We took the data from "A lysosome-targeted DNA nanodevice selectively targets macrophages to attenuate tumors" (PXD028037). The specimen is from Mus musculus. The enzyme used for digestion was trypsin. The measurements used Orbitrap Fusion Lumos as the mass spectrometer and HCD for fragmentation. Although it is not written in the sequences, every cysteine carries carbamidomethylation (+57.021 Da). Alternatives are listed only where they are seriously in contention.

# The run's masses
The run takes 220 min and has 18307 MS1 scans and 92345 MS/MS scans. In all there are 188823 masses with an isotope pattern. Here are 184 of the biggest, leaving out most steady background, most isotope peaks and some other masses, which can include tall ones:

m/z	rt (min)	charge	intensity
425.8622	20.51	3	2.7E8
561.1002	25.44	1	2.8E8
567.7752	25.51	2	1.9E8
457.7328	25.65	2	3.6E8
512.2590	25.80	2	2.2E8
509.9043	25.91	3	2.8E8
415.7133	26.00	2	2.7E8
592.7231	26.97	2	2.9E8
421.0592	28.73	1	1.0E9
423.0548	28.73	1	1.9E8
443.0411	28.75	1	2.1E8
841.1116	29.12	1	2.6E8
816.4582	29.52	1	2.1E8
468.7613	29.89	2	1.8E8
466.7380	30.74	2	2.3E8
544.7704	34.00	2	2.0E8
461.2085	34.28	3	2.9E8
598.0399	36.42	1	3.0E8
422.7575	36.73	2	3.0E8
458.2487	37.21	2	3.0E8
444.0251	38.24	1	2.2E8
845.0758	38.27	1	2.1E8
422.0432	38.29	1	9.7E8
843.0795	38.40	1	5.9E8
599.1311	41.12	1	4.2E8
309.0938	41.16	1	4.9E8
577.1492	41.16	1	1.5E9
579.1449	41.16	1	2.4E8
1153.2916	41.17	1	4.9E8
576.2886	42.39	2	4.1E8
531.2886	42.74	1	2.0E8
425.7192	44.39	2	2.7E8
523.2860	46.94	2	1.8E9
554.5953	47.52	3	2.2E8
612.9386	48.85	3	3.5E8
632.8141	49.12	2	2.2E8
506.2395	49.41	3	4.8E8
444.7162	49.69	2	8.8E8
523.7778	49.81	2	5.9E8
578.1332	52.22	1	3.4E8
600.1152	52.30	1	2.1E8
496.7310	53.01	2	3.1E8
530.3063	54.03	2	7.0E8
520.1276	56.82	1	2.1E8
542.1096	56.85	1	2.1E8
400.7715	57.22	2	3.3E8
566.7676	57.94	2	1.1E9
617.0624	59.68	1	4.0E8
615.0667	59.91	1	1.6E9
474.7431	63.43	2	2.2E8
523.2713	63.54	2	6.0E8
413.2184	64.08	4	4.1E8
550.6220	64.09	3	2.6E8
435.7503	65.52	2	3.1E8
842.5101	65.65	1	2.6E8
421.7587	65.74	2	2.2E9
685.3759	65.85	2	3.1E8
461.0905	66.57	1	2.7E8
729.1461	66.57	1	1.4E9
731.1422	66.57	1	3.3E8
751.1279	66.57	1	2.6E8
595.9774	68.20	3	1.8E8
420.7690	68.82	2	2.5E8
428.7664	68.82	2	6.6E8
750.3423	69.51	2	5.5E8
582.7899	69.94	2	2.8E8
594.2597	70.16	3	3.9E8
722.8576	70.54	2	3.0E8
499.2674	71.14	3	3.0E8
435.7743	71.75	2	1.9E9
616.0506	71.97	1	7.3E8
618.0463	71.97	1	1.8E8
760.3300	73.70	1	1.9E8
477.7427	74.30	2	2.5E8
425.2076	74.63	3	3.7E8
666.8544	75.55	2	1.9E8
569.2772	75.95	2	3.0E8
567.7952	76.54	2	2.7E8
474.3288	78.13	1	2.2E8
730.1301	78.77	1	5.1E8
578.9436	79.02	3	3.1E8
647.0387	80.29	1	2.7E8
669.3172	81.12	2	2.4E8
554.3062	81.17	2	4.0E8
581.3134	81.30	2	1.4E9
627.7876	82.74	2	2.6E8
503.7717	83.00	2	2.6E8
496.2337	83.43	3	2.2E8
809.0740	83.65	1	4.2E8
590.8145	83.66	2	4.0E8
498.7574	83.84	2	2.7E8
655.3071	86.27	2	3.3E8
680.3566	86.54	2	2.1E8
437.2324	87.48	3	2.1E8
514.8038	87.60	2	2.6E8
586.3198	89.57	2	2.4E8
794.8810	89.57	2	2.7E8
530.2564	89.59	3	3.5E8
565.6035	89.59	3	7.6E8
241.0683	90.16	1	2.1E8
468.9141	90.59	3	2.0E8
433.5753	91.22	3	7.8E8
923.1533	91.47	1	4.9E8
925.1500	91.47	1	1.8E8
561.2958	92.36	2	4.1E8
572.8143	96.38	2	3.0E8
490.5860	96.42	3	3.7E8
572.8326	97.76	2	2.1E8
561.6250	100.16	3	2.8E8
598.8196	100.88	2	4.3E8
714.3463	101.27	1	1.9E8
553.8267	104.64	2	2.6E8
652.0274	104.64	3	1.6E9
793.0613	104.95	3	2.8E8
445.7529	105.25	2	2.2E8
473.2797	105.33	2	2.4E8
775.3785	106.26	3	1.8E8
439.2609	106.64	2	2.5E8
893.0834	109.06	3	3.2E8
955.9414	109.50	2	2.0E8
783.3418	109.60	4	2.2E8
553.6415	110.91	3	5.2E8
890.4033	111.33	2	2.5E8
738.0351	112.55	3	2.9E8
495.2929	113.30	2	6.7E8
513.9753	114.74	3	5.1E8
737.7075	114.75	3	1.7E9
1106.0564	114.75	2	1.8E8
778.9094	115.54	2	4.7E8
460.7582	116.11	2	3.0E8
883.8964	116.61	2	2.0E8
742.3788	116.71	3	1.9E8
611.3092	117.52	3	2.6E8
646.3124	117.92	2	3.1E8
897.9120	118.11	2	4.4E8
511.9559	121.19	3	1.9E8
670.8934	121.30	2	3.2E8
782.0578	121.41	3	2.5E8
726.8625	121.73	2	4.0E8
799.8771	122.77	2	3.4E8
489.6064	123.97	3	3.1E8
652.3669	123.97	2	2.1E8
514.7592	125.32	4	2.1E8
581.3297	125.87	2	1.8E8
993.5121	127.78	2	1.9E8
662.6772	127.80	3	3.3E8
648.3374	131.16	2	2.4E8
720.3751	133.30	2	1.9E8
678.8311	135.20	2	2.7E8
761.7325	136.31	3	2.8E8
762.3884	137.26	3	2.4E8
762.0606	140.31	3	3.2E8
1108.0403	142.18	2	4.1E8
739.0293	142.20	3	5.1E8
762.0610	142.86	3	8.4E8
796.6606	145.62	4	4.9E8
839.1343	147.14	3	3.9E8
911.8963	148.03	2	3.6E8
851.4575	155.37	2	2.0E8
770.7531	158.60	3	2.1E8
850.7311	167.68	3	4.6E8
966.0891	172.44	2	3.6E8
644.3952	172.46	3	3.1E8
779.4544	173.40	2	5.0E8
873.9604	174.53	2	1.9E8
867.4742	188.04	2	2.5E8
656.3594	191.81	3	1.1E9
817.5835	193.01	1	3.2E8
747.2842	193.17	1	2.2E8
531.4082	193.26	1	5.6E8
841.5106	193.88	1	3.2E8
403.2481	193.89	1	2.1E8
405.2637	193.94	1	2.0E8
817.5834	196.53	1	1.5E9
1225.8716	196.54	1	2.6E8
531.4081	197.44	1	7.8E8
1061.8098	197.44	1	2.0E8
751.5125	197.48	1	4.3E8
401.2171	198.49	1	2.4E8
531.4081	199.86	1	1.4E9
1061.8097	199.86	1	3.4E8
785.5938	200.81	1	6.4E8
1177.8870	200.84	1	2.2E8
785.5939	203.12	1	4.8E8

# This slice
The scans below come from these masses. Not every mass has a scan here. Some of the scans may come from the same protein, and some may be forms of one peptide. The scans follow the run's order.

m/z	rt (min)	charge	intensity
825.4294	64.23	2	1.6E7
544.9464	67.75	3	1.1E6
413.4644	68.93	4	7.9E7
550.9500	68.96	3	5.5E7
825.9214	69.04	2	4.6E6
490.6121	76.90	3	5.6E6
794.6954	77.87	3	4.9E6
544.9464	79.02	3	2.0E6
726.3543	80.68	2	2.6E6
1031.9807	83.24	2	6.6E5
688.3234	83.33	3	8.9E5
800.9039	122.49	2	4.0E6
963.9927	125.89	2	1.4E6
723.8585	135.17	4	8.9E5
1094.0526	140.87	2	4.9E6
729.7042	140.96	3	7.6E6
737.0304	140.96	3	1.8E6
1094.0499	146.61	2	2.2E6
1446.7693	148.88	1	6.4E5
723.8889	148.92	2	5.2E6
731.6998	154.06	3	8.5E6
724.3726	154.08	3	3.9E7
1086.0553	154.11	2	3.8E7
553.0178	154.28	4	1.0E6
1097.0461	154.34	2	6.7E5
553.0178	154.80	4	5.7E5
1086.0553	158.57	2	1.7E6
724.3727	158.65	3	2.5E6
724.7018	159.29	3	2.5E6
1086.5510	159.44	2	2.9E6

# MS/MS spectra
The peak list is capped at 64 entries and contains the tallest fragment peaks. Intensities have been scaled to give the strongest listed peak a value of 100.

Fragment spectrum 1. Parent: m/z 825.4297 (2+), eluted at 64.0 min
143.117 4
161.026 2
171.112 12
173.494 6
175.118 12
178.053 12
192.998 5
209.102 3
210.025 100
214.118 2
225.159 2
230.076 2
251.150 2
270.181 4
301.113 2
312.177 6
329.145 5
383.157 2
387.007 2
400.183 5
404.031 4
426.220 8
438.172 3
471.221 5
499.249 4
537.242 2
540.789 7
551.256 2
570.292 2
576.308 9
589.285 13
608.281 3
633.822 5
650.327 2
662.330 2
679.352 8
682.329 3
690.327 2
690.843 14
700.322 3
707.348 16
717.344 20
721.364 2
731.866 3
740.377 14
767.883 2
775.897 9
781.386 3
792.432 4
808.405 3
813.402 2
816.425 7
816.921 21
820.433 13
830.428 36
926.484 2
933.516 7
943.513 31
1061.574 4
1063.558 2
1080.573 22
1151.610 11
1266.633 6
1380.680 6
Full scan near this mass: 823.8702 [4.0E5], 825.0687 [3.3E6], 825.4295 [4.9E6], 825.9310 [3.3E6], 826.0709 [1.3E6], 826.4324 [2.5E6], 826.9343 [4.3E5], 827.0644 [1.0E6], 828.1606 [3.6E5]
Interpretation: VAVNDAHLLQYNHR
Confidence: very high, 99%
Protein: Galectin-3 (Lgals3, P16110)
Peak annotations: 175.118 -> y1 +R, 312.177 -> y2 +H, 426.220 -> y3 +N, 589.285 -> y4 +Y, 717.344 -> y5 +Q, 830.428 -> y6 +L, 943.513 -> y7 +L, 1080.573 -> y8 +H, 540.789 -> y8(2+), 1151.610 -> y9 +A, 576.308 -> y9(2+), 1266.633 -> y10 +D, 633.822 -> y10(2+), 1380.680 -> y11 +N, 690.843 -> y11(2+), 740.377 -> y12(2+) +V, 775.897 -> y13(2+) +A, 171.112 -> b2 +VA, 270.181 -> b3 +V, 499.249 -> b5 +ND, 570.292 -> b6 +A, 707.348 -> b7 +H, 820.433 -> b8 +L, 933.516 -> b9 +L, 1061.574 -> b10 +Q, 700.322 -> y5-NH3, 813.402 -> y6-NH3, 926.484 -> y7-NH3, 682.329 -> y11-NH3(2+), 731.866 -> y12-NH3(2+), 690.327 -> b7-NH3, 143.117 -> a2, 679.352 -> a7, 792.432 -> a8, 816.425 -> precursor-H2O(2+), 816.921 -> precursor-NH3(2+), 209.102 -> int AH, 214.118 -> int VN, 230.076 -> int ND, 251.150 -> int HL, 301.113 -> int NDA, 329.145 -> int VND, 400.183 -> int AVND, 438.172 -> int NDAH

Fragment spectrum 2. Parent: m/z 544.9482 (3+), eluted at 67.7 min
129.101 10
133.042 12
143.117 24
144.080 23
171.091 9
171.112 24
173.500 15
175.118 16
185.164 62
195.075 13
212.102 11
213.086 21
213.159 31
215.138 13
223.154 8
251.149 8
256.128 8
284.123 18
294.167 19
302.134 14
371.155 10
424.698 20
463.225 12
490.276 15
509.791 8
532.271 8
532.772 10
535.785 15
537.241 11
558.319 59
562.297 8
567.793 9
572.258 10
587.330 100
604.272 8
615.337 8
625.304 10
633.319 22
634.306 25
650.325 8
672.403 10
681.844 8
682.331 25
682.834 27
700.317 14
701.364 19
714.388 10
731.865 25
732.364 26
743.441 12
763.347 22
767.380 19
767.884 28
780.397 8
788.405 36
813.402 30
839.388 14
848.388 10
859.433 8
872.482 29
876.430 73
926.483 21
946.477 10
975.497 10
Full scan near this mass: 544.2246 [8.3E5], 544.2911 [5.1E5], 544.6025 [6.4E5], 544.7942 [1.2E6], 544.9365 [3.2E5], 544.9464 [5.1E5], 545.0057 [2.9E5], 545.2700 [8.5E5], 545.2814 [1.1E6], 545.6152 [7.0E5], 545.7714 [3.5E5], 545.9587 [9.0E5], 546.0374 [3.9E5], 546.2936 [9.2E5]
Against scan 1, this peptide measures about 17.02 Da lighter. Shared peaks include that scan's b2 and y1. Shifted by that mass, divided by the ion's charge: that scan's y4 to 572.258, y5 to 700.317, y6 to 813.402, y7 to 926.483, y8(2+) to 532.271.
Interpretation: VAVNDAHLLQYN(-nh3)HR
Confidence: moderate, 65%
Other possibilities: VAVNDAHLLQ(-nh3)YNHR (very low, 10%)
These differ only in where the modification sits.
Protein: Galectin-3 (Lgals3, P16110), if the peptide is right
Peak annotations for the leading candidate: 175.118 -> y1 +R, 572.258 -> y4 +YN(-nh3)H, 700.317 -> y5 +Q, 813.402 -> y6 +L, 926.483 -> y7 +L, 532.271 -> y8(2+) +H, 567.793 -> y9(2+) +A, 625.304 -> y10(2+) +D, 682.331 -> y11(2+) +N, 731.865 -> y12(2+) +V, 767.380 -> y13(2+) +A, 171.112 -> b2 +VA, 294.167 -> y2-H2O, 143.117 -> a2, 532.772 -> y8(2+) 13C, 682.834 -> y11(2+) 13C, 732.364 -> y12(2+) 13C, 767.884 -> y13(2+) 13C

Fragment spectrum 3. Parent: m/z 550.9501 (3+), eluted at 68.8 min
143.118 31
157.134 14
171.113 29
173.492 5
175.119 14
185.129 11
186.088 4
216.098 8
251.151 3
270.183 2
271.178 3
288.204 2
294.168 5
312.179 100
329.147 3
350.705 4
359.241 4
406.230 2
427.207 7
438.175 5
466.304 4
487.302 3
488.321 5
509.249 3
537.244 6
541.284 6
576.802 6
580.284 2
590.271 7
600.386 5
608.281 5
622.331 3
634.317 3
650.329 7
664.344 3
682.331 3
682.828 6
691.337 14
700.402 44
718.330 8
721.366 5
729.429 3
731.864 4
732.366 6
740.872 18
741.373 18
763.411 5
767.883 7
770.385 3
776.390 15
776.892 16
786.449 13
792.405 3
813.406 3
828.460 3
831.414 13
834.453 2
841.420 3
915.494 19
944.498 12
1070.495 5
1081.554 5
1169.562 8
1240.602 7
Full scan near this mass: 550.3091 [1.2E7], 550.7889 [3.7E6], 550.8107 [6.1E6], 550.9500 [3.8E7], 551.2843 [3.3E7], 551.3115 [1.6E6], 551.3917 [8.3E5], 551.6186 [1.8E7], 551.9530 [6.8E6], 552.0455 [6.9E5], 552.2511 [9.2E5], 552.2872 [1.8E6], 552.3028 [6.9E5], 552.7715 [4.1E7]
Against scan 1, this peptide measures about 0.98 Da heavier. Shared peaks include scan 1's b2, b3, y1 and y2. Moved by the same mass: that scan's y3 to 427.207, y4 to 590.271, y5 to 718.330, y6 to 831.414, y7 to 944.498.
Interpretation: VAVNDAHLLQYN(deam)HR
Confidence: very high, 99%
Protein: Galectin-3 (Lgals3, P16110)
Peak annotations: 175.119 -> y1 +R, 312.179 -> y2 +H, 427.207 -> y3 +N(deam), 590.271 -> y4 +Y, 718.330 -> y5 +Q, 831.414 -> y6 +L, 944.498 -> y7 +L, 1081.554 -> y8 +H, 541.284 -> y8(2+), 576.802 -> y9(2+) +A, 634.317 -> y10(2+) +D, 691.337 -> y11(2+) +N, 740.872 -> y12(2+) +V, 776.390 -> y13(2+) +A, 171.113 -> b2 +VA, 270.183 -> b3 +V, 294.168 -> y2-H2O, 682.331 -> y11-H2O(2+), 682.828 -> y11-NH3(2+), 731.864 -> y12-H2O(2+), 767.883 -> y13-NH3(2+), 143.118 -> a2, 251.151 -> int HL, 329.147 -> int VND, 438.175 -> int NDAH, 732.366 -> y12-H2O(2+) 13C, 741.373 -> y12(2+) 13C, 776.892 -> y13(2+) 13C

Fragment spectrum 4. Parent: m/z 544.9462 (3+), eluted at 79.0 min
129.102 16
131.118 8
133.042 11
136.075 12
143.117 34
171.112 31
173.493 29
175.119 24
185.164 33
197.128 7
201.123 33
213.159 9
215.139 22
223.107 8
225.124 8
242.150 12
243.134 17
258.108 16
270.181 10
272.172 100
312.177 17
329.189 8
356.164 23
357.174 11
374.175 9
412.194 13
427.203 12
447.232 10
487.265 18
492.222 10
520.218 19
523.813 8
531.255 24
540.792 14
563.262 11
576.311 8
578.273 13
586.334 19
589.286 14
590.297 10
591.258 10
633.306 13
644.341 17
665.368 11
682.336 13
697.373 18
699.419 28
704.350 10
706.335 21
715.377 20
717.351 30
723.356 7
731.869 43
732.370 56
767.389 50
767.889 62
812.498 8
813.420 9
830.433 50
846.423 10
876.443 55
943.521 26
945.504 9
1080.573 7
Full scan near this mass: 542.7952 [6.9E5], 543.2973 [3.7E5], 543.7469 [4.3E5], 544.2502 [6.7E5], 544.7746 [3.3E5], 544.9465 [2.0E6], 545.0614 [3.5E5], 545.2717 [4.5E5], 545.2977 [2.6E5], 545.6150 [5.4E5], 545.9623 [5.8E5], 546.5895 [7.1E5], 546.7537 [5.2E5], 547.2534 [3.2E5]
Compared with scan 1, the neutral mass is about 17.03 Da lighter. Shared peaks include scan 1's y2, y4, y5, y6, y7, y8, y8(2+) and y9(2+). Moved by the same mass, divided by the ion's charge: scan 1's y11(2+) to 682.336, y12(2+) to 731.869, y13(2+) to 767.389.
Interpretation: VAVN(-nh3)DAHLLQYNHR
Confidence: moderate, 75%
Protein: Galectin-3 (Lgals3, P16110), if the peptide is right
Peak annotations: 175.119 -> y1 +R, 312.177 -> y2 +H, 589.286 -> y4 +YN, 717.351 -> y5 +Q, 830.433 -> y6 +L, 943.521 -> y7 +L, 1080.573 -> y8 +H, 540.792 -> y8(2+), 576.311 -> y9(2+) +A, 682.336 -> y11(2+) +N(-nh3)D, 731.869 -> y12(2+) +V, 767.389 -> y13(2+) +A, 171.112 -> b2 +VA, 270.181 -> b3 +V, 813.420 -> y6-NH3, 723.356 -> y12-NH3(2+), 143.117 -> a2, 136.075 -> imm. Y, 732.370 -> y12(2+) 13C, 767.889 -> y13(2+) 13C

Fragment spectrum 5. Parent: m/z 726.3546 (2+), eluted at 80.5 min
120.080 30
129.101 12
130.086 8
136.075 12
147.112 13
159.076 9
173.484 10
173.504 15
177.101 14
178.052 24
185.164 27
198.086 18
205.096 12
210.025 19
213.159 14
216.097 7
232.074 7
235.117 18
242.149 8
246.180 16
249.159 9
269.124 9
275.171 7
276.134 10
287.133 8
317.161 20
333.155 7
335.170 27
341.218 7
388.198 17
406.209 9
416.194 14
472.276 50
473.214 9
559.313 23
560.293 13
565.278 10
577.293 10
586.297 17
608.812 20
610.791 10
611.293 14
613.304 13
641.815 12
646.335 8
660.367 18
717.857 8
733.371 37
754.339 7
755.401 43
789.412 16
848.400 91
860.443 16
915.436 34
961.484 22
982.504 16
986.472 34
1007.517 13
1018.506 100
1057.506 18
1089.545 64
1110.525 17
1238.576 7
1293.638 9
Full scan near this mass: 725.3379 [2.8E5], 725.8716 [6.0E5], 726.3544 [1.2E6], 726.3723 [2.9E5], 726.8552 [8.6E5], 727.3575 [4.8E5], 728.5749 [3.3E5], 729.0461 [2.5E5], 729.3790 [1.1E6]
Interpretation: GTGFAGIDSSSPEVK
Confidence: very high, 99%
Protein: Poly(rC)-binding protein 1 (Pcbp1, P60335)
Peak annotations: 147.112 -> y1 +K, 246.180 -> y2 +V, 472.276 -> y4 +PE, 559.313 -> y5 +S, 646.335 -> y6 +S, 733.371 -> y7 +S, 848.400 -> y8 +D, 961.484 -> y9 +I, 1018.506 -> y10 +G, 1089.545 -> y11 +A, 1293.638 -> y13 +GF, 159.076 -> b2 +GT, 216.097 -> b3 +G, 129.101 -> y1-H2O, 130.086 -> y1-NH3, 198.086 -> b3-H2O, 416.194 -> b5-H2O, 473.214 -> b6-H2O, 586.297 -> b7-H2O, 177.101 -> int GF-CO, 205.096 -> int GF, 242.149 -> int AGI, 276.134 -> int GFA, 333.155 -> int GFAG, 120.080 -> imm. F

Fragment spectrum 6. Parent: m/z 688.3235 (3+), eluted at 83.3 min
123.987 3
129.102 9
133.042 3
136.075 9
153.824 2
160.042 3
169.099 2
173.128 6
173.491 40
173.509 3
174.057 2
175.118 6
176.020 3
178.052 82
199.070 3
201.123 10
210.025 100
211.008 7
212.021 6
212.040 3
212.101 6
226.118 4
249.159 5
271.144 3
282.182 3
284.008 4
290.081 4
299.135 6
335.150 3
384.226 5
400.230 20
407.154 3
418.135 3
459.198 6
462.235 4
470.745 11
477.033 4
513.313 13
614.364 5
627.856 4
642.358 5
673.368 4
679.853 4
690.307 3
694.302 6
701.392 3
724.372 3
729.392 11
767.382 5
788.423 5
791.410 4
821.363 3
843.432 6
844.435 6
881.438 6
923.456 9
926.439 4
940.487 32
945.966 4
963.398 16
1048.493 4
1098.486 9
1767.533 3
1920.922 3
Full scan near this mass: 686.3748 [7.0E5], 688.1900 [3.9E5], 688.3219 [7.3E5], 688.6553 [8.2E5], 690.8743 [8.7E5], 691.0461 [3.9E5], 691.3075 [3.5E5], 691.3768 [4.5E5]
Interpretation: LSVNYEQCEPNSELPQR
Confidence: very high, 99%
Protein: Interferon-induced, double-stranded RNA-activated protein kinase (Eif2ak2, Q03963)
Peak annotations: 175.118 -> y1 +R, 400.230 -> y3 +PQ, 513.313 -> y4 +L, 642.358 -> y5 +E, 729.392 -> y6 +S, 843.432 -> y7 +N, 940.487 -> y8 +P, 470.745 -> y8(2+), 201.123 -> b2 +LS, 923.456 -> y8-NH3, 462.235 -> y8-NH3(2+), 282.182 -> b3-H2O, 173.128 -> a2, 299.135 -> int PNS, 407.154 -> int NYE, 133.042 -> imm. C(cam), 136.075 -> imm. Y, 844.435 -> y7 13C

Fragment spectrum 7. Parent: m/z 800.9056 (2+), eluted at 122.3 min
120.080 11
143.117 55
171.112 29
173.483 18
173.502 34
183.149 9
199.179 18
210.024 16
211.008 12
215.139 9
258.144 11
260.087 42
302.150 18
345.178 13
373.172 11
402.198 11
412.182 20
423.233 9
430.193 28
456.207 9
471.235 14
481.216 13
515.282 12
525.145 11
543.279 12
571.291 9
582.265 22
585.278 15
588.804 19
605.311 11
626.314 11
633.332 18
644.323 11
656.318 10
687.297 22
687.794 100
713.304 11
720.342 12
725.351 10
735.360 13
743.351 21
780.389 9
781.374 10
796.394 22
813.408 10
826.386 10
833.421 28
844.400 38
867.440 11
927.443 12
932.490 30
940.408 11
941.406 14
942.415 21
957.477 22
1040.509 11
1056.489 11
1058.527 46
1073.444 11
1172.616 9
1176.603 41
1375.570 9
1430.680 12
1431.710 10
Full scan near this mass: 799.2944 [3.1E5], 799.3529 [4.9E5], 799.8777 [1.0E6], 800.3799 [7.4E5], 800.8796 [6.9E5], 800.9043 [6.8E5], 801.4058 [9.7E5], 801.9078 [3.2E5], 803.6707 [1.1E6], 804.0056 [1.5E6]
Interpretation: GISGDITLTSANHAMI
Confidence: very high, 99%
Protein: Galectin-3 (Lgals3, P16110)
Peak annotations: 471.235 -> y4, 585.278 -> y5 +N, 656.318 -> y6 +A, 743.351 -> y7 +S, 844.400 -> y8 +T, 957.477 -> y9 +L, 1058.527 -> y10 +T, 1430.680 -> y14, 171.112 -> b2 +GI, 258.144 -> b3 +S, 430.193 -> b5 +GD, 543.279 -> b6 +I, 644.323 -> b7 +T, 735.360 -> b15(2+), 826.386 -> y8-H2O, 1040.509 -> y10-H2O, 412.182 -> b5-H2O, 626.314 -> b7-H2O, 143.117 -> a2, 402.198 -> a5, 515.282 -> a6, 260.087 -> int SGD, 373.172 -> int ISGD

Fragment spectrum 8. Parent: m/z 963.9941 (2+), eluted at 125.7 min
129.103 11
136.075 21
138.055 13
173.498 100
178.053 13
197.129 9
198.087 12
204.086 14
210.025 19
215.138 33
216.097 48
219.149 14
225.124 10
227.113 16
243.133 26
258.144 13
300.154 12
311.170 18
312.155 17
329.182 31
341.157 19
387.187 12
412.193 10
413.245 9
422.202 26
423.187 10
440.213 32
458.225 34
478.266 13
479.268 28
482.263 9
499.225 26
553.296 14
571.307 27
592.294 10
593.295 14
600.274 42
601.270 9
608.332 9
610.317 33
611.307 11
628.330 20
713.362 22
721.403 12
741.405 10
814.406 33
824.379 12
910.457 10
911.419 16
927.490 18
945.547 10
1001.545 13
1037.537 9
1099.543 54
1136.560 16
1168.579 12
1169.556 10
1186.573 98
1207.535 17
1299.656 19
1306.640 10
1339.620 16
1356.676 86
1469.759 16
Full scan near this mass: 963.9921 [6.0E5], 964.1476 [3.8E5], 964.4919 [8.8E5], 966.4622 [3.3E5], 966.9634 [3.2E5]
Interpretation: EISQLGISGDITLTSANHA
Confidence: very high, 99%
Protein: Galectin-3 (Lgals3, P16110)
Peak annotations: 227.113 -> y2 +HA, 341.157 -> y3 +N, 412.193 -> y4 +A, 499.225 -> y5 +S, 600.274 -> y6 +T, 713.362 -> y7 +L, 814.406 -> y8 +T, 927.490 -> y9 +I, 1099.543 -> y11 +GD, 1186.573 -> y12 +S, 1299.656 -> y13 +I, 1356.676 -> y14 +G, 1469.759 -> y15 +L, 243.133 -> b2 +EI, 458.225 -> b4 +SQ, 571.307 -> b5 +L, 628.330 -> b6 +G, 910.457 -> y9-NH3, 1169.556 -> y12-NH3, 225.124 -> b2-H2O, 312.155 -> b3-H2O, 440.213 -> b4-H2O, 553.296 -> b5-H2O, 610.317 -> b6-H2O, 611.307 -> b6-NH3, 215.138 -> a2, 198.087 -> int SQ-H2O, 216.097 -> int SQ, 258.144 -> int GIS, 311.170 -> int ISQ-H2O, 329.182 -> int ISQ, 387.187 -> int GDIT

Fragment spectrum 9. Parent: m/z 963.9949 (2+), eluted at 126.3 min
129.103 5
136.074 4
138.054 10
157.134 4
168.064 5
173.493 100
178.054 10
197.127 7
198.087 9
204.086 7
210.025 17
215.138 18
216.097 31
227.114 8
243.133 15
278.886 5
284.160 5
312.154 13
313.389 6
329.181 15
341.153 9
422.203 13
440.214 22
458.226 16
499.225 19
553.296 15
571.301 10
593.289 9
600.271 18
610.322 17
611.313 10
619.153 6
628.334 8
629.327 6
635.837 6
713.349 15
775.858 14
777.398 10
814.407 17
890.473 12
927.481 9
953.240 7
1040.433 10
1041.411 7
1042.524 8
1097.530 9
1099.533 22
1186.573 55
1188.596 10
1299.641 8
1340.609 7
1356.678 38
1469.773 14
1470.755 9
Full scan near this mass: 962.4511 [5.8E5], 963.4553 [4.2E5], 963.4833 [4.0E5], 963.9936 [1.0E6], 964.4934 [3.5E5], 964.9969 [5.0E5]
The same precursor as scan 8. The peaks in common include scan 8's y7, y8, y9, y11, y12, y13, y14 and y15.
Interpretation: EISQLGISGDITLTSANHA
Confidence: very high, 99%
Protein: Galectin-3 (Lgals3, P16110)
Peak annotations: 227.114 -> y2 +HA, 341.153 -> y3 +N, 499.225 -> y5 +SA, 600.271 -> y6 +T, 713.349 -> y7 +L, 814.407 -> y8 +T, 927.481 -> y9 +I, 1042.524 -> y10 +D, 1099.533 -> y11 +G, 1186.573 -> y12 +S, 1299.641 -> y13 +I, 1356.678 -> y14 +G, 1469.773 -> y15 +L, 243.133 -> b2 +EI, 458.226 -> b4 +SQ, 571.301 -> b5 +L, 628.334 -> b6 +G, 890.473 -> y18-H2O(2+), 312.154 -> b3-H2O, 440.214 -> b4-H2O, 553.296 -> b5-H2O, 610.322 -> b6-H2O, 611.313 -> b6-NH3, 215.138 -> a2, 198.087 -> int SQ-H2O, 216.097 -> int SQ, 329.181 -> int ISQ

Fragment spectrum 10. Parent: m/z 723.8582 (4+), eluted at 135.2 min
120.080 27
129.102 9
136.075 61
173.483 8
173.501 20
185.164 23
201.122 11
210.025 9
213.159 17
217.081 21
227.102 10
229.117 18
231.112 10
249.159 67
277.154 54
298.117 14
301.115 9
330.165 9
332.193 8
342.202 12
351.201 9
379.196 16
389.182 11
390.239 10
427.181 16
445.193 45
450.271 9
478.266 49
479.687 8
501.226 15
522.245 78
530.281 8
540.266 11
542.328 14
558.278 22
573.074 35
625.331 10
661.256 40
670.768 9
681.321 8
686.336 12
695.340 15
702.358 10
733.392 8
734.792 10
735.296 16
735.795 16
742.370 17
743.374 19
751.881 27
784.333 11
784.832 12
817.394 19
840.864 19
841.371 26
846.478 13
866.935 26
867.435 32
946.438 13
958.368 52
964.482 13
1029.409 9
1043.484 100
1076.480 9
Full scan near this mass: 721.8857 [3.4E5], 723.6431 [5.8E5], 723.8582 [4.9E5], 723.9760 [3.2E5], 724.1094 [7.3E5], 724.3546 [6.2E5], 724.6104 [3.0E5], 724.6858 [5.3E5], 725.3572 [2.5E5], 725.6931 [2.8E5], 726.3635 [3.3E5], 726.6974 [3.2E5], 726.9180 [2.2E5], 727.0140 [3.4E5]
Interpretation: VLREEDSKDVMSLFTVPEDCPIGQK
Confidence: high, 90%
Protein: AMP deaminase 3 (Ampd3, O08739)
Peak annotations: 332.193 -> y3 +GQK, 542.328 -> y5 +PI, 702.358 -> y6 +C, 817.394 -> y7 +D, 946.438 -> y8 +E, 1043.484 -> y9 +P, 522.245 -> y9(2+), 213.159 -> b2 +VL, 742.370 -> b6, 695.340 -> b12(2+), 751.881 -> b13(2+) +L, 129.102 -> y1-H2O, 686.336 -> b12-H2O(2+), 743.374 -> b13-NH3(2+), 866.935 -> b15-H2O(2+), 867.435 -> b15-NH3(2+), 185.164 -> a2, 120.080 -> imm. F

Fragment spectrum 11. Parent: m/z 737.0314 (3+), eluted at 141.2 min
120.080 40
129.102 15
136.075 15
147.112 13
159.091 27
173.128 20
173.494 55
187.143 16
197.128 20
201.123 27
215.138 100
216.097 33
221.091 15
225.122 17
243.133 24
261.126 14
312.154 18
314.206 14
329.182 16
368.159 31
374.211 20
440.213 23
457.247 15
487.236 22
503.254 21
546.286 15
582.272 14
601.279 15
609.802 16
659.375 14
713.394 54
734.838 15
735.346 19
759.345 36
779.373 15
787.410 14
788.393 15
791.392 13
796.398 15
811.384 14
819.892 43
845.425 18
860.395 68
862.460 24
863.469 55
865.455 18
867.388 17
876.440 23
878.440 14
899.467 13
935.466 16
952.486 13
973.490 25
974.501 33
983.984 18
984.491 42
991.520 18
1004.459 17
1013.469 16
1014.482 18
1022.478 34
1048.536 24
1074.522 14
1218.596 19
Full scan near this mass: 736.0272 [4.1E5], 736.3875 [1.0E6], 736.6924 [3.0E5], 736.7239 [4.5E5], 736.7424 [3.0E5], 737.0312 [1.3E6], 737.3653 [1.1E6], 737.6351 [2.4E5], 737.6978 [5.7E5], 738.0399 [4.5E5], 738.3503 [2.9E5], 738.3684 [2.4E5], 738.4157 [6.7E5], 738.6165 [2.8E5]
Interpretation: EISQLGISGDITLTSANHAM(ox)I + a sodium ion in place of a proton (+21.982 Da) (site open)
Confidence: high, 90%
Protein: Galectin-3 (Lgals3, P16110)
Peak annotations: 487.236 -> y4, 601.279 -> y5 +N, 759.345 -> y7 +SA, 860.395 -> y8 +T, 973.490 -> y9 +L, 1074.522 -> y10 +T, 734.838 -> y14(2+), 791.392 -> y15(2+) +I, 819.892 -> y16(2+) +G, 876.440 -> y17(2+) +L, 983.984 -> y19(2+) +SQ, 243.133 -> b2 +EI, 1022.478 -> b10, 261.126 -> y2-H2O, 796.398 -> y8-CH4SO, 811.384 -> y16-NH3(2+), 225.122 -> b2-H2O, 312.154 -> b3-H2O, 440.213 -> b4-H2O, 1004.459 -> b10-H2O, 1218.596 -> b12-H2O, 215.138 -> a2, 329.182 -> int ISQ, 735.346 -> y14(2+) 13C

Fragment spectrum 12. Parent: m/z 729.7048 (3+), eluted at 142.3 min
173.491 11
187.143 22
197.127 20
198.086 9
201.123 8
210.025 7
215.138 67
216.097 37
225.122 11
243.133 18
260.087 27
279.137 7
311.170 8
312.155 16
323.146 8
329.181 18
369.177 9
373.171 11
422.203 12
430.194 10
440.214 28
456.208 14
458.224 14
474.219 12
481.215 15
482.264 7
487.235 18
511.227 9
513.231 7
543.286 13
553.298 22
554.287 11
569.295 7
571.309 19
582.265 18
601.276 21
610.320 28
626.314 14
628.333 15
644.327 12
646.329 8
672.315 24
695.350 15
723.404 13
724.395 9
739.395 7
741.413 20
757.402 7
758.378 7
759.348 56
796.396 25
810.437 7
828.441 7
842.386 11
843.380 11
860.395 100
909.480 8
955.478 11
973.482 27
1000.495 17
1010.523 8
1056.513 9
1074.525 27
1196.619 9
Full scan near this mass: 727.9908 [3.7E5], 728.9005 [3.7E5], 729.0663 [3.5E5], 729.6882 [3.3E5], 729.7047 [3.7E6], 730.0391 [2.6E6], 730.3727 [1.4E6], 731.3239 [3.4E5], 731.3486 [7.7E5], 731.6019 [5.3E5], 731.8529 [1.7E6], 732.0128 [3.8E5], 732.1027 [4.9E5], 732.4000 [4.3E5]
Compared with scan 11, this peptide measures about 21.98 Da lighter. The peaks in common include scan 11's b2, y4, y5, y7, y8, y9 and y10. Shifted by that mass: scan 11's b10 to 1000.495.
Interpretation: EISQLGISGDITLTSANHAM(ox)I
Confidence: very high, 99%
Protein: Galectin-3 (Lgals3, P16110)
Peak annotations: 279.137 -> y2 +M(ox)I, 487.235 -> y4 +HA, 601.276 -> y5 +N, 672.315 -> y6 +A, 759.348 -> y7 +S, 860.395 -> y8 +T, 973.482 -> y9 +L, 1074.525 -> y10 +T, 243.133 -> b2 +EI, 458.224 -> b4 +SQ, 571.309 -> b5 +L, 628.333 -> b6 +G, 741.413 -> b7 +I, 828.441 -> b8 +S, 1000.495 -> b10 +GD, 695.350 -> y7-CH4SO, 796.396 -> y8-CH4SO, 842.386 -> y8-H2O, 909.480 -> y9-CH4SO, 955.478 -> y9-H2O, 1010.523 -> y10-CH4SO, 1056.513 -> y10-H2O, 225.122 -> b2-H2O, 312.155 -> b3-H2O, 440.214 -> b4-H2O, 553.298 -> b5-H2O, 554.287 -> b5-NH3, 610.320 -> b6-H2O, 723.404 -> b7-H2O, 724.395 -> b7-NH3, 810.437 -> b8-H2O, 1196.619 -> b12-H2O, 215.138 -> a2, 198.086 -> int SQ-H2O, 201.123 -> int IS, 216.097 -> int SQ, 260.087 -> int SGD, 311.170 -> int ISQ-H2O, 323.146 -> int ANH, 329.181 -> int ISQ, 373.171 -> int ISGD

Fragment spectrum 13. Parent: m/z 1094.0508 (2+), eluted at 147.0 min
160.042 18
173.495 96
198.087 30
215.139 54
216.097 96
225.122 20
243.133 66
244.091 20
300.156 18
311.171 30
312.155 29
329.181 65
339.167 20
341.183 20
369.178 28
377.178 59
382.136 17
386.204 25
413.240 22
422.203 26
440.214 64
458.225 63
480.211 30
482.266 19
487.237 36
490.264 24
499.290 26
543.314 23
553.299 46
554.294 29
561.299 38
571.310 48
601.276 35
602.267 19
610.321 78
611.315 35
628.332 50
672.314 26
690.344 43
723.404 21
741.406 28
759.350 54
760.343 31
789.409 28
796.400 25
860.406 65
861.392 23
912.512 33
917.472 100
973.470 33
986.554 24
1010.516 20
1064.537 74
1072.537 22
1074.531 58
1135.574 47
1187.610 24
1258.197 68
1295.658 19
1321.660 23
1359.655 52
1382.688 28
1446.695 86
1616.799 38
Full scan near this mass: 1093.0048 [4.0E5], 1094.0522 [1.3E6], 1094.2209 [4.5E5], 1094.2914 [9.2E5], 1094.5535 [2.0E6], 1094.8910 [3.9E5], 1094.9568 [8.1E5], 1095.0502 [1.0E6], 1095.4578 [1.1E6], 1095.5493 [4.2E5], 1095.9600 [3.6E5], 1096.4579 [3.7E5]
The same neutral mass as scan 12, in a different charge state, but 5 min later. Recurring here: scan 12's b7, y4, y5, y6, y7, y8, y9 and y10.
Interpretation: EISQLGISGDITLTSANHAM(ox)I
Confidence: very high, 99%
Protein: Galectin-3 (Lgals3, P16110)
Peak annotations: 487.237 -> y4, 601.276 -> y5 +N, 672.314 -> y6 +A, 759.350 -> y7 +S, 860.406 -> y8 +T, 973.470 -> y9 +L, 1074.531 -> y10 +T, 1187.610 -> y11 +I, 1359.655 -> y13 +GD, 1446.695 -> y14 +S, 1616.799 -> y16 +GI, 243.133 -> b2 +EI, 458.225 -> b4 +SQ, 571.310 -> b5 +L, 628.332 -> b6 +G, 741.406 -> b7 +I, 796.400 -> y8-CH4SO, 1295.658 -> y13-CH4SO, 1382.688 -> y14-CH4SO, 225.122 -> b2-H2O, 312.155 -> b3-H2O, 440.214 -> b4-H2O, 553.299 -> b5-H2O, 610.321 -> b6-H2O, 611.315 -> b6-NH3, 723.404 -> b7-H2O, 215.139 -> a2, 543.314 -> a5, 198.087 -> int SQ-H2O, 216.097 -> int SQ, 311.171 -> int ISQ-H2O, 329.181 -> int ISQ, 386.204 -> int SQLG

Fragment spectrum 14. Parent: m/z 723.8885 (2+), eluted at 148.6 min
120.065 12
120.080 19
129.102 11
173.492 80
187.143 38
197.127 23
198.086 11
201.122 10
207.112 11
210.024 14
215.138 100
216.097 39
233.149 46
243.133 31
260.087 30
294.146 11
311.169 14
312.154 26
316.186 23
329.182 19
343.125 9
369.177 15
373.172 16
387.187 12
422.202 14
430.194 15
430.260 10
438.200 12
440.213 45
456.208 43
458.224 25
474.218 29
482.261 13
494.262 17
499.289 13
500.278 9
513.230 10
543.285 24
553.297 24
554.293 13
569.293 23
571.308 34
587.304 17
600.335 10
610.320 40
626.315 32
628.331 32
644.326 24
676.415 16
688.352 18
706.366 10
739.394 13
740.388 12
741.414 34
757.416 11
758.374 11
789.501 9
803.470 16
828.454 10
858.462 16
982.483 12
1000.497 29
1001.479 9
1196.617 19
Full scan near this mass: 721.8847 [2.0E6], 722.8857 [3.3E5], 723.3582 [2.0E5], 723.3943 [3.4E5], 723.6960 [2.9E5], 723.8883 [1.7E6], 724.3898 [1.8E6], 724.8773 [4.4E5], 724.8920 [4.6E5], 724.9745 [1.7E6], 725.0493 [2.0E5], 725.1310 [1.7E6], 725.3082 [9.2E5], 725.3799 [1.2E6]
Compared with scan 8, the neutral mass is about 480.21 Da lighter. Recurring here: scan 8's b2, b4, b5 and b6. Shifted by that mass: scan 8's y6 to 120.065 (y1 here), y7 to 233.149 (y2 here), y12 to 706.366 (y7 here).
Interpretation: EISQLGISGDITLT
Confidence: very high, 99%
Protein: Galectin-3 (Lgals3, P16110)
Peak annotations: 120.065 -> y1 +T, 233.149 -> y2 +L, 706.366 -> y7, 243.133 -> b2 +EI, 458.224 -> b4 +SQ, 571.308 -> b5 +L, 628.331 -> b6 +G, 741.414 -> b7 +I, 828.454 -> b8 +S, 1000.497 -> b10 +GD, 316.186 -> y3-H2O, 688.352 -> y7-H2O, 858.462 -> y9-H2O, 312.154 -> b3-H2O, 440.213 -> b4-H2O, 553.297 -> b5-H2O, 610.320 -> b6-H2O, 982.483 -> b10-H2O, 1196.617 -> b12-H2O, 215.138 -> a2, 600.335 -> a6, 198.086 -> int SQ-H2O, 201.122 -> int IS, 216.097 -> int SQ, 260.087 -> int SGD, 311.169 -> int ISQ-H2O, 329.182 -> int ISQ, 373.172 -> int ISGD, 387.187 -> int GDIT

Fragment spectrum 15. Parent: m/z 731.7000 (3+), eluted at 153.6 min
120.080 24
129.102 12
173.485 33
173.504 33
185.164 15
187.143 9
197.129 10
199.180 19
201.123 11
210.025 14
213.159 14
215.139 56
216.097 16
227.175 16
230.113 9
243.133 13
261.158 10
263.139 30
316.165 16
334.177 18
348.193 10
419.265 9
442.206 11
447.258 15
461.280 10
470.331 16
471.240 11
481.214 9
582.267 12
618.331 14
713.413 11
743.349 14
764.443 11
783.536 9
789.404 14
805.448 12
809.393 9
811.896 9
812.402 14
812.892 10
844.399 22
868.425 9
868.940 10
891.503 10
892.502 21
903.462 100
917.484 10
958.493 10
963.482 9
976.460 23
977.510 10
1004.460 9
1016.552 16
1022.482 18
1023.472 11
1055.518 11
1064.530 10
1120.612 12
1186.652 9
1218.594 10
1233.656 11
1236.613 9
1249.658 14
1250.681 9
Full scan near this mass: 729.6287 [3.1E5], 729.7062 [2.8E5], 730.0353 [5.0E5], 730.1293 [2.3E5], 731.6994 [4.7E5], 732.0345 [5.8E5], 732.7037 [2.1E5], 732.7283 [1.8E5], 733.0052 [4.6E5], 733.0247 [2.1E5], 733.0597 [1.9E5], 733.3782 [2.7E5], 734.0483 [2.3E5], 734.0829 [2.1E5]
Relative to scan 11, the neutral mass is about 15.99 Da lighter. The peaks in common include scan 11's b2 and b10. Moved by the same mass, divided by the ion's charge: that scan's y4 to 471.240, y7 to 743.349, y8 to 844.399, y16(2+) to 811.896, y17(2+) to 868.425.
Interpretation: EISQLGISGDITLTSANHAMI plus a sodium ion in place of a proton (+21.982 Da), site not determined
Confidence: high, 90%
Protein: Galectin-3 (Lgals3, P16110)
Peak annotations: 263.139 -> y2 +MI, 334.177 -> y3 +A, 471.240 -> y4 +H, 743.349 -> y7 +SAN, 844.399 -> y8 +T, 811.896 -> y16(2+), 868.425 -> y17(2+) +L, 243.133 -> b2 +EI, 1022.482 -> b10, 1236.613 -> b12 +IT, 1004.460 -> b10-H2O, 1218.594 -> b12-H2O, 215.139 -> a2, 812.402 -> y16(2+) 13C

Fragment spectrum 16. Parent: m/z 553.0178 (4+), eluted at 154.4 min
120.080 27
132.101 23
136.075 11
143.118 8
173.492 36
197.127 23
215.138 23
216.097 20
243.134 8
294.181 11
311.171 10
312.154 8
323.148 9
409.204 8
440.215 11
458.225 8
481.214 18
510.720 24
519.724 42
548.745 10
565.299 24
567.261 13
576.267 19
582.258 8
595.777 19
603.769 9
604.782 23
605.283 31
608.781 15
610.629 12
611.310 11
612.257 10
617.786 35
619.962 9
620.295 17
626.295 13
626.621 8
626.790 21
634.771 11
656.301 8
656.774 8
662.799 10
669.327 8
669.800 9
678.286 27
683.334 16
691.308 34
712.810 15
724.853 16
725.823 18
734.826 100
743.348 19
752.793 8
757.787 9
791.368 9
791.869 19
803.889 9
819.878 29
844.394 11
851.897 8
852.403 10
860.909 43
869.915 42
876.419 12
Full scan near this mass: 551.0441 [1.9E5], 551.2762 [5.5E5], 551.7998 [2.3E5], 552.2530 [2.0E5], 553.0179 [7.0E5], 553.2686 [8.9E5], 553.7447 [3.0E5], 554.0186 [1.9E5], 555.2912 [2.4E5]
Interpretation: no peptide assigned

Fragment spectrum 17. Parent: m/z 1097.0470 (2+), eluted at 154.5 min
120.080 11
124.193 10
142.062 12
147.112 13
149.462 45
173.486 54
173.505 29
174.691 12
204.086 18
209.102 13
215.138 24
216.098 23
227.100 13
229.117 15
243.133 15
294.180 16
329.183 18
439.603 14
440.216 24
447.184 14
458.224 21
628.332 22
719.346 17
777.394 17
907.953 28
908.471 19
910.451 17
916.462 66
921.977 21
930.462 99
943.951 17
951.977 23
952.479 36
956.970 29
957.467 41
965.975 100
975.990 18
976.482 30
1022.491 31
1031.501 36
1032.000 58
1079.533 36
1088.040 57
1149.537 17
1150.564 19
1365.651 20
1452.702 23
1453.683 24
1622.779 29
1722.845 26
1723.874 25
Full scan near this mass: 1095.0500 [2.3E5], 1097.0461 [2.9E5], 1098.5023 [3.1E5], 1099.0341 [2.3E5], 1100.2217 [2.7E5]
Against scan 11, this peptide measures about 15.99 Da lighter. Recurring here: that scan's b2 and b10. Moved by the same mass, divided by the ion's charge: scan 11's y19(2+) to 975.990.
Interpretation: EISQLGISGDITLTSANHAMI + a sodium ion in place of a proton (+21.982 Da) (site open)
Confidence: high, 90%
Protein: Galectin-3 (Lgals3, P16110)
Peak annotations: 957.467 -> y9, 1365.651 -> y13, 1452.702 -> y14 +S, 1622.779 -> y16 +GI, 975.990 -> y19(2+) +SQL, 243.133 -> b2 +EI, 458.224 -> b4 +SQ, 628.332 -> b6 +LG, 1022.491 -> b10, 1722.845 -> b17, 930.462 -> b18(2+) +H, 965.975 -> b19(2+) +A, 1031.501 -> b20(2+) +M, 440.216 -> b4-H2O, 956.970 -> b19-H2O(2+), 215.138 -> a2, 1088.040 -> precursor-H2O(2+), 209.102 -> int HA, 216.098 -> int SQ, 329.183 -> int ISQ, 1032.000 -> b20(2+) 13C

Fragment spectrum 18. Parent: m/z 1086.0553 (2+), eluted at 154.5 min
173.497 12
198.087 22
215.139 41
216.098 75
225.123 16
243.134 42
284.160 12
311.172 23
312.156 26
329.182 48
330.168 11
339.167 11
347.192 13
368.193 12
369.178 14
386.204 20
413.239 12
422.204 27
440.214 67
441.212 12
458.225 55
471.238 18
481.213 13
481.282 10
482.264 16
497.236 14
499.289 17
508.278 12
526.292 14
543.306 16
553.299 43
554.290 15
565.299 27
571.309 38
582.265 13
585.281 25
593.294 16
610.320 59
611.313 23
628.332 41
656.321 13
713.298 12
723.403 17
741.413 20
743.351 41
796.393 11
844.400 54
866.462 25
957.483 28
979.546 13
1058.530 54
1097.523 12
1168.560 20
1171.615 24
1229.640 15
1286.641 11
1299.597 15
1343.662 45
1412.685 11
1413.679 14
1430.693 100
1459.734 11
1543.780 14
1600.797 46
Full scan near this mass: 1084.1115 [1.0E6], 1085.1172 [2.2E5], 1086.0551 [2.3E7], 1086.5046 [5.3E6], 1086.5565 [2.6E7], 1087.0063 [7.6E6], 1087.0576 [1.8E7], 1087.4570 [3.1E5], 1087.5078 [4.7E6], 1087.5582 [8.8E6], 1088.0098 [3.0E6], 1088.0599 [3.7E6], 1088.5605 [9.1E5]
Against scan 13, this peptide measures about 15.99 Da lighter. Shared peaks include that scan's b2, b4, b5, b6 and b7. Shifted by that mass: that scan's y4 to 471.238, y5 to 585.281, y6 to 656.321, y7 to 743.351, y8 to 844.400.
Interpretation: EISQLGISGDITLTSANHAMI
Confidence: very high, 99%
Protein: Galectin-3 (Lgals3, P16110)
Peak annotations: 471.238 -> y4, 585.281 -> y5 +N, 656.321 -> y6 +A, 743.351 -> y7 +S, 844.400 -> y8 +T, 957.483 -> y9 +L, 1058.530 -> y10 +T, 1171.615 -> y11 +I, 1286.641 -> y12 +D, 1343.662 -> y13 +G, 1430.693 -> y14 +S, 1543.780 -> y15 +I, 1600.797 -> y16 +G, 243.134 -> b2 +EI, 330.168 -> b3 +S, 458.225 -> b4 +Q, 571.309 -> b5 +L, 628.332 -> b6 +G, 741.413 -> b7 +I, 1412.685 -> y14-H2O, 1413.679 -> y14-NH3, 225.123 -> b2-H2O, 312.156 -> b3-H2O, 440.214 -> b4-H2O, 553.299 -> b5-H2O, 610.320 -> b6-H2O, 723.403 -> b7-H2O, 215.139 -> a2, 198.087 -> int SQ-H2O, 216.098 -> int SQ, 311.172 -> int ISQ-H2O, 329.182 -> int ISQ, 386.204 -> int SQLG

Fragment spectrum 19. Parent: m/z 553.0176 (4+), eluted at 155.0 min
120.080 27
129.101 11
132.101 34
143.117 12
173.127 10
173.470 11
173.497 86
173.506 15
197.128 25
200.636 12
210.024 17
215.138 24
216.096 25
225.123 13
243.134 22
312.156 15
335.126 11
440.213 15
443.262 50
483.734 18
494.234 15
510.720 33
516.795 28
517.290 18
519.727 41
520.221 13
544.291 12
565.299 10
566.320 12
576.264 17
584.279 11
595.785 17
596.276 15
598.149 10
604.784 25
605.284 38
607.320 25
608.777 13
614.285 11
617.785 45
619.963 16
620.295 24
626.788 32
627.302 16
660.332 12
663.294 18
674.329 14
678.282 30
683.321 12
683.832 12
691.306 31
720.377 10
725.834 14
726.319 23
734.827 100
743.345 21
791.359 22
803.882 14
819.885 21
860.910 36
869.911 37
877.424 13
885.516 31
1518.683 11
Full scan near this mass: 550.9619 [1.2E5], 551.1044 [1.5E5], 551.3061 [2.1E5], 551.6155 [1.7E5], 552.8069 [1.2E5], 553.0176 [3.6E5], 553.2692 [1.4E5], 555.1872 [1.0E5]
Interpretation: EISQLGISGDITLTSANHAMI and a calcium ion in place of two protons (+37.947 Da), position not fixed by the fragments
Confidence: low, 40%
Protein: Galectin-3 (Lgals3, P16110), if the peptide is right
Peak annotations: 132.101 -> y1 +I, 743.345 -> y7, 691.306 -> y13(2+), 734.827 -> y14(2+) +S, 791.359 -> y15(2+) +I, 819.885 -> y16(2+) +G, 243.134 -> b2 +EI, 726.319 -> y7-NH3, 225.123 -> b2-H2O, 312.156 -> b3-H2O, 440.213 -> b4-H2O, 215.138 -> a2

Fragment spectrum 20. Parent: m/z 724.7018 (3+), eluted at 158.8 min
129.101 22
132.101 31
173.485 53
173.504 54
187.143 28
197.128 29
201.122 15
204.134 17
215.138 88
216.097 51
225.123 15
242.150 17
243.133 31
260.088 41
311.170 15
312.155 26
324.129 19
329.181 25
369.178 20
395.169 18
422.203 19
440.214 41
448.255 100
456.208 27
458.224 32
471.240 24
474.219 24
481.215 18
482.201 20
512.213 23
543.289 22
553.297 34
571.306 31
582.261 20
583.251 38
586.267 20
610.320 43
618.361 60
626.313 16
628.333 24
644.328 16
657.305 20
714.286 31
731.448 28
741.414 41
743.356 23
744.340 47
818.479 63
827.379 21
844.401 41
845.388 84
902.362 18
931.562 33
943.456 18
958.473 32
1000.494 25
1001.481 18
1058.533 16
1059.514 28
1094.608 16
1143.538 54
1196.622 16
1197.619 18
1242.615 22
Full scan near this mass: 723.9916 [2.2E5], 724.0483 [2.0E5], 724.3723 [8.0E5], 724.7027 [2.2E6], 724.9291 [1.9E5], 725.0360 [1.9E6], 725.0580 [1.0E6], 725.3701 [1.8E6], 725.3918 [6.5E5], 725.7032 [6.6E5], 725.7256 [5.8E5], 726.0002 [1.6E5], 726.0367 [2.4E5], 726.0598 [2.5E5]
Compared with scan 18, this peptide measures about 0.99 Da heavier. Recurring here: that scan's b2, b4, b5, b6, b7 and y4. Shifted by that mass: scan 18's y5 to 586.267, y6 to 657.305, y7 to 744.340, y8 to 845.388, y9 to 958.473.
Interpretation: EISQLGISGDITLTSAN(deam)HAMI
Confidence: very high, 98%
Protein: Galectin-3 (Lgals3, P16110)
Peak annotations: 132.101 -> y1 +I, 471.240 -> y4 +HAM, 586.267 -> y5 +N(deam), 657.305 -> y6 +A, 744.340 -> y7 +S, 845.388 -> y8 +T, 958.473 -> y9 +L, 1059.514 -> y10 +T, 644.328 -> y12(2+) +DI, 243.133 -> b2 +EI, 458.224 -> b4 +SQ, 571.306 -> b5 +L, 628.333 -> b6 +G, 741.414 -> b7 +I, 1000.494 -> b10 +SGD, 827.379 -> y8-H2O, 225.123 -> b2-H2O, 312.155 -> b3-H2O, 440.214 -> b4-H2O, 553.297 -> b5-H2O, 610.320 -> b6-H2O, 1196.622 -> b12-H2O, 1197.619 -> b12-NH3, 215.138 -> a2, 260.088 -> int SGD, 311.170 -> int ISQ-H2O, 324.129 -> int AN(deam)H, 329.181 -> int ISQ, 395.169 -> int AN(deam)HA

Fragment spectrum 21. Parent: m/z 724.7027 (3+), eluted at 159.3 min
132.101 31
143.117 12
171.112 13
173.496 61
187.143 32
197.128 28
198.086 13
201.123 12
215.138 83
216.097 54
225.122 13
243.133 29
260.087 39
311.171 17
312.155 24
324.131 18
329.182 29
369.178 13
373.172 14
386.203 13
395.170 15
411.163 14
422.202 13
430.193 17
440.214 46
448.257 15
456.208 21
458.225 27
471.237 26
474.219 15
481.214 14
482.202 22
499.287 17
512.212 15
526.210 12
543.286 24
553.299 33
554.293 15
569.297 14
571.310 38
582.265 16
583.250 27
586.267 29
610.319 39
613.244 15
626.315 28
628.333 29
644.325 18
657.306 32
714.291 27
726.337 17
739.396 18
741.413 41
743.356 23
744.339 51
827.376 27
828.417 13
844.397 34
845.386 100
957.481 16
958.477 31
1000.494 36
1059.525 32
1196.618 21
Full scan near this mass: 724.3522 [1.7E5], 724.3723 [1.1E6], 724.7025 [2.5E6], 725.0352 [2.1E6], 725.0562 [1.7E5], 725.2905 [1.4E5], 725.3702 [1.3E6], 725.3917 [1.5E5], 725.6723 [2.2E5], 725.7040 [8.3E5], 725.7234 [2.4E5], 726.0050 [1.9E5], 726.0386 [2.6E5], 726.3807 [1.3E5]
The same precursor as scan 20. Shared peaks include scan 20's y4, y5, y6, y7, y8, y9, y10 and y12(2+).
Interpretation: EISQLGISGDITLTSAN(deam)HAMI
Confidence: very high, 98%
Protein: Galectin-3 (Lgals3, P16110)
Peak annotations: 132.101 -> y1 +I, 471.237 -> y4 +HAM, 586.267 -> y5 +N(deam), 657.306 -> y6 +A, 744.339 -> y7 +S, 845.386 -> y8 +T, 958.477 -> y9 +L, 1059.525 -> y10 +T, 644.325 -> y12(2+) +DI, 243.133 -> b2 +EI, 458.225 -> b4 +SQ, 571.310 -> b5 +L, 628.333 -> b6 +G, 741.413 -> b7 +I, 1000.494 -> b10 +SGD, 726.337 -> y7-H2O, 827.376 -> y8-H2O, 225.122 -> b2-H2O, 312.155 -> b3-H2O, 440.214 -> b4-H2O, 553.299 -> b5-H2O, 554.293 -> b5-NH3, 610.319 -> b6-H2O, 1196.618 -> b12-H2O, 215.138 -> a2, 143.117 -> int LG-CO, 171.112 -> int LG, 198.086 -> int SQ-H2O, 201.123 -> int IS, 216.097 -> int SQ, 260.087 -> int SGD, 311.171 -> int ISQ-H2O, 324.131 -> int AN(deam)H, 329.182 -> int ISQ, 373.172 -> int ISGD, 386.203 -> int SQLG, 395.170 -> int AN(deam)HA, 411.163 -> int SAN(deam)H

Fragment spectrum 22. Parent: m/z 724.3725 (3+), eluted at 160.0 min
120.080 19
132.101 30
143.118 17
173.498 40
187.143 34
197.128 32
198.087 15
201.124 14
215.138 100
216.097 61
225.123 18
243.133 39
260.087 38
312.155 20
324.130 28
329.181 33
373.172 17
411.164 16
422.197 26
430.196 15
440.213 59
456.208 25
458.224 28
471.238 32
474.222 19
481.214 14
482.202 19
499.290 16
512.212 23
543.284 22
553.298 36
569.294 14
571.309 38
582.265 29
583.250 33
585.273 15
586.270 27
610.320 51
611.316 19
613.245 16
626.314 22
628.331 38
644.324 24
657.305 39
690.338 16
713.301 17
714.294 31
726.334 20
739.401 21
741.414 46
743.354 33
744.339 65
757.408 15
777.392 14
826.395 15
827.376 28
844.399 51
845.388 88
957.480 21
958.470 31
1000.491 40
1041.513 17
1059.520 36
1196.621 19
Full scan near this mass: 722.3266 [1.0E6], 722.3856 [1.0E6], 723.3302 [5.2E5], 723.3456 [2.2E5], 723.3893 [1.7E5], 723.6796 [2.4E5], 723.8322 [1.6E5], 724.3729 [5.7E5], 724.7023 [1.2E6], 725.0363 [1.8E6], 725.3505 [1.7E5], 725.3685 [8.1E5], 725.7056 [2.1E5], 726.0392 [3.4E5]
Same neutral mass as scan 18, in a different charge state, but 5 min later. Recurring here: scan 18's b4, b5, b6, b7, y4, y7, y8 and y9.
Interpretation: EISQLGISGDITLTSANHAMI
Confidence: very high, 99%
Protein: Galectin-3 (Lgals3, P16110)
Peak annotations: 132.101 -> y1 +I, 471.238 -> y4 +HAM, 743.354 -> y7 +SAN, 844.399 -> y8 +T, 957.480 -> y9 +L, 243.133 -> b2 +EI, 458.224 -> b4 +SQ, 571.309 -> b5 +L, 628.331 -> b6 +G, 741.414 -> b7 +I, 1000.491 -> b10 +SGD, 826.395 -> y8-H2O, 827.376 -> y8-NH3, 1041.513 -> y10-NH3, 225.123 -> b2-H2O, 312.155 -> b3-H2O, 440.213 -> b4-H2O, 553.298 -> b5-H2O, 610.320 -> b6-H2O, 1196.621 -> b12-H2O, 215.138 -> a2, 198.087 -> int SQ-H2O, 201.124 -> int IS, 216.097 -> int SQ, 260.087 -> int SGD, 329.181 -> int ISQ, 373.172 -> int ISGD

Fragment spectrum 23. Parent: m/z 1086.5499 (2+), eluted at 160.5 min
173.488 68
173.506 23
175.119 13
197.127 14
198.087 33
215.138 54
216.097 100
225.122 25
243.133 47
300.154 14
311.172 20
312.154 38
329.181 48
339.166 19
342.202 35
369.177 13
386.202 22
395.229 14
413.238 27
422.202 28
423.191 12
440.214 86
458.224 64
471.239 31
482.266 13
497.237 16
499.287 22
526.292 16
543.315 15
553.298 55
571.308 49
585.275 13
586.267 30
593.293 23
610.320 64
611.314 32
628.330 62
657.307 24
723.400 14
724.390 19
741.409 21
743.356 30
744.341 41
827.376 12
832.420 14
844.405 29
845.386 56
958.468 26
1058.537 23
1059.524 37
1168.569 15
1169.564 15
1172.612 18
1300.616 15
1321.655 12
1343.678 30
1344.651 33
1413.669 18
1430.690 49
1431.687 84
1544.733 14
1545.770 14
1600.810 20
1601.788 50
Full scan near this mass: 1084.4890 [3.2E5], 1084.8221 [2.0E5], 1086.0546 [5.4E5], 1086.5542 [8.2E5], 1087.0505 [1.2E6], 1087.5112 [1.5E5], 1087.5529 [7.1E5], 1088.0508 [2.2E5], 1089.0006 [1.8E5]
Same neutral mass as scan 21, in a different charge state. Shared peaks include scan 21's b7, y4, y5, y6, y7, y8, y9 and y10.
Interpretation: EISQLGISGDITLTSAN(deam)HAMI
Confidence: very high, 98%
Protein: Galectin-3 (Lgals3, P16110)
Peak annotations: 471.239 -> y4, 586.267 -> y5 +N(deam), 657.307 -> y6 +A, 744.341 -> y7 +S, 845.386 -> y8 +T, 958.468 -> y9 +L, 1059.524 -> y10 +T, 1172.612 -> y11 +I, 1344.651 -> y13 +GD, 1431.687 -> y14 +S, 1601.788 -> y16 +GI, 243.133 -> b2 +EI, 458.224 -> b4 +SQ, 571.308 -> b5 +L, 628.330 -> b6 +G, 741.409 -> b7 +I, 827.376 -> y8-H2O, 1413.669 -> y14-H2O, 225.122 -> b2-H2O, 312.154 -> b3-H2O, 440.214 -> b4-H2O, 553.298 -> b5-H2O, 610.320 -> b6-H2O, 611.314 -> b6-NH3, 723.400 -> b7-H2O, 724.390 -> b7-NH3, 215.138 -> a2, 543.315 -> a5, 198.087 -> int SQ-H2O, 216.097 -> int SQ, 311.172 -> int ISQ-H2O, 329.181 -> int ISQ, 386.202 -> int SQLG

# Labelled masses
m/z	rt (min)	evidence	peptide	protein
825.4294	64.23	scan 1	VAVNDAHLLQYNHR	Lgals3
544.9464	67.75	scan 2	VAVNDAHLLQYN(-nh3)HR (uncertain)	Lgals3, if the peptide is right
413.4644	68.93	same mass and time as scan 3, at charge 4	VAVNDAHLLQYN(deam)HR	Lgals3
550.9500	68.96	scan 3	VAVNDAHLLQYN(deam)HR	Lgals3
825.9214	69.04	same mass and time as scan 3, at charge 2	VAVNDAHLLQYN(deam)HR	Lgals3
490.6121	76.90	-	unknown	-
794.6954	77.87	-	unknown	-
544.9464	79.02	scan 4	VAVN(-nh3)DAHLLQYNHR (uncertain)	Lgals3, if the peptide is right
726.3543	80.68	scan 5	GTGFAGIDSSSPEVK	Pcbp1
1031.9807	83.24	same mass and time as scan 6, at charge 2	LSVNYEQCEPNSELPQR	Eif2ak2
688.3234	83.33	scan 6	LSVNYEQCEPNSELPQR	Eif2ak2
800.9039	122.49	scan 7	GISGDITLTSANHAMI	Lgals3
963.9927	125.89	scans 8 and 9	EISQLGISGDITLTSANHA	Lgals3
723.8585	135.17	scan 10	VLREEDSKDVMSLFTVPEDCPIGQK	Ampd3
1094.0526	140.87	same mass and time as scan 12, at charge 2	EISQLGISGDITLTSANHAM(ox)I	Lgals3
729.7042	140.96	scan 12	EISQLGISGDITLTSANHAM(ox)I	Lgals3
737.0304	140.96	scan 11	EISQLGISGDITLTSANHAM(ox)I with a sodium ion in place of a proton (+21.982 Da) (unlocalised)	Lgals3
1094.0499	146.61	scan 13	EISQLGISGDITLTSANHAM(ox)I	Lgals3
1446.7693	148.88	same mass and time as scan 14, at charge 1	EISQLGISGDITLT	Lgals3
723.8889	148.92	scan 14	EISQLGISGDITLT	Lgals3
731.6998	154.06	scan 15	EISQLGISGDITLTSANHAMI with a sodium ion in place of a proton (+21.982 Da); the site is not settled	Lgals3
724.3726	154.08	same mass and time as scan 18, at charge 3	EISQLGISGDITLTSANHAMI	Lgals3
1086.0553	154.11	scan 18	EISQLGISGDITLTSANHAMI	Lgals3
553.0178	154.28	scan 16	unknown	-
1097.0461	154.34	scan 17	EISQLGISGDITLTSANHAMI with a sodium ion in place of a proton (+21.982 Da) (unlocalised)	Lgals3
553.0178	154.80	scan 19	EISQLGISGDITLTSANHAMI with a calcium ion in place of two protons (+37.947 Da); the site is not settled (only a guess)	Lgals3, if the peptide is right
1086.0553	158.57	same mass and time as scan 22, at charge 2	EISQLGISGDITLTSANHAMI	Lgals3
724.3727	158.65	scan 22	EISQLGISGDITLTSANHAMI	Lgals3
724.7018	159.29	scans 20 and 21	EISQLGISGDITLTSAN(deam)HAMI	Lgals3
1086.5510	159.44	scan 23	EISQLGISGDITLTSAN(deam)HAMI	Lgals3

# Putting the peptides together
- Scans 1, 3, 7, 8, 9, 11, 12, 13, 14, 15, 17, 18, 20, 21, 22 and 23: 5 peptides of Galectin-3 (Lgals3, P16110). These scans cover residues 225-238 and 244-264 of its 264 residues. Scans 2, 4 and 19 may belong here too.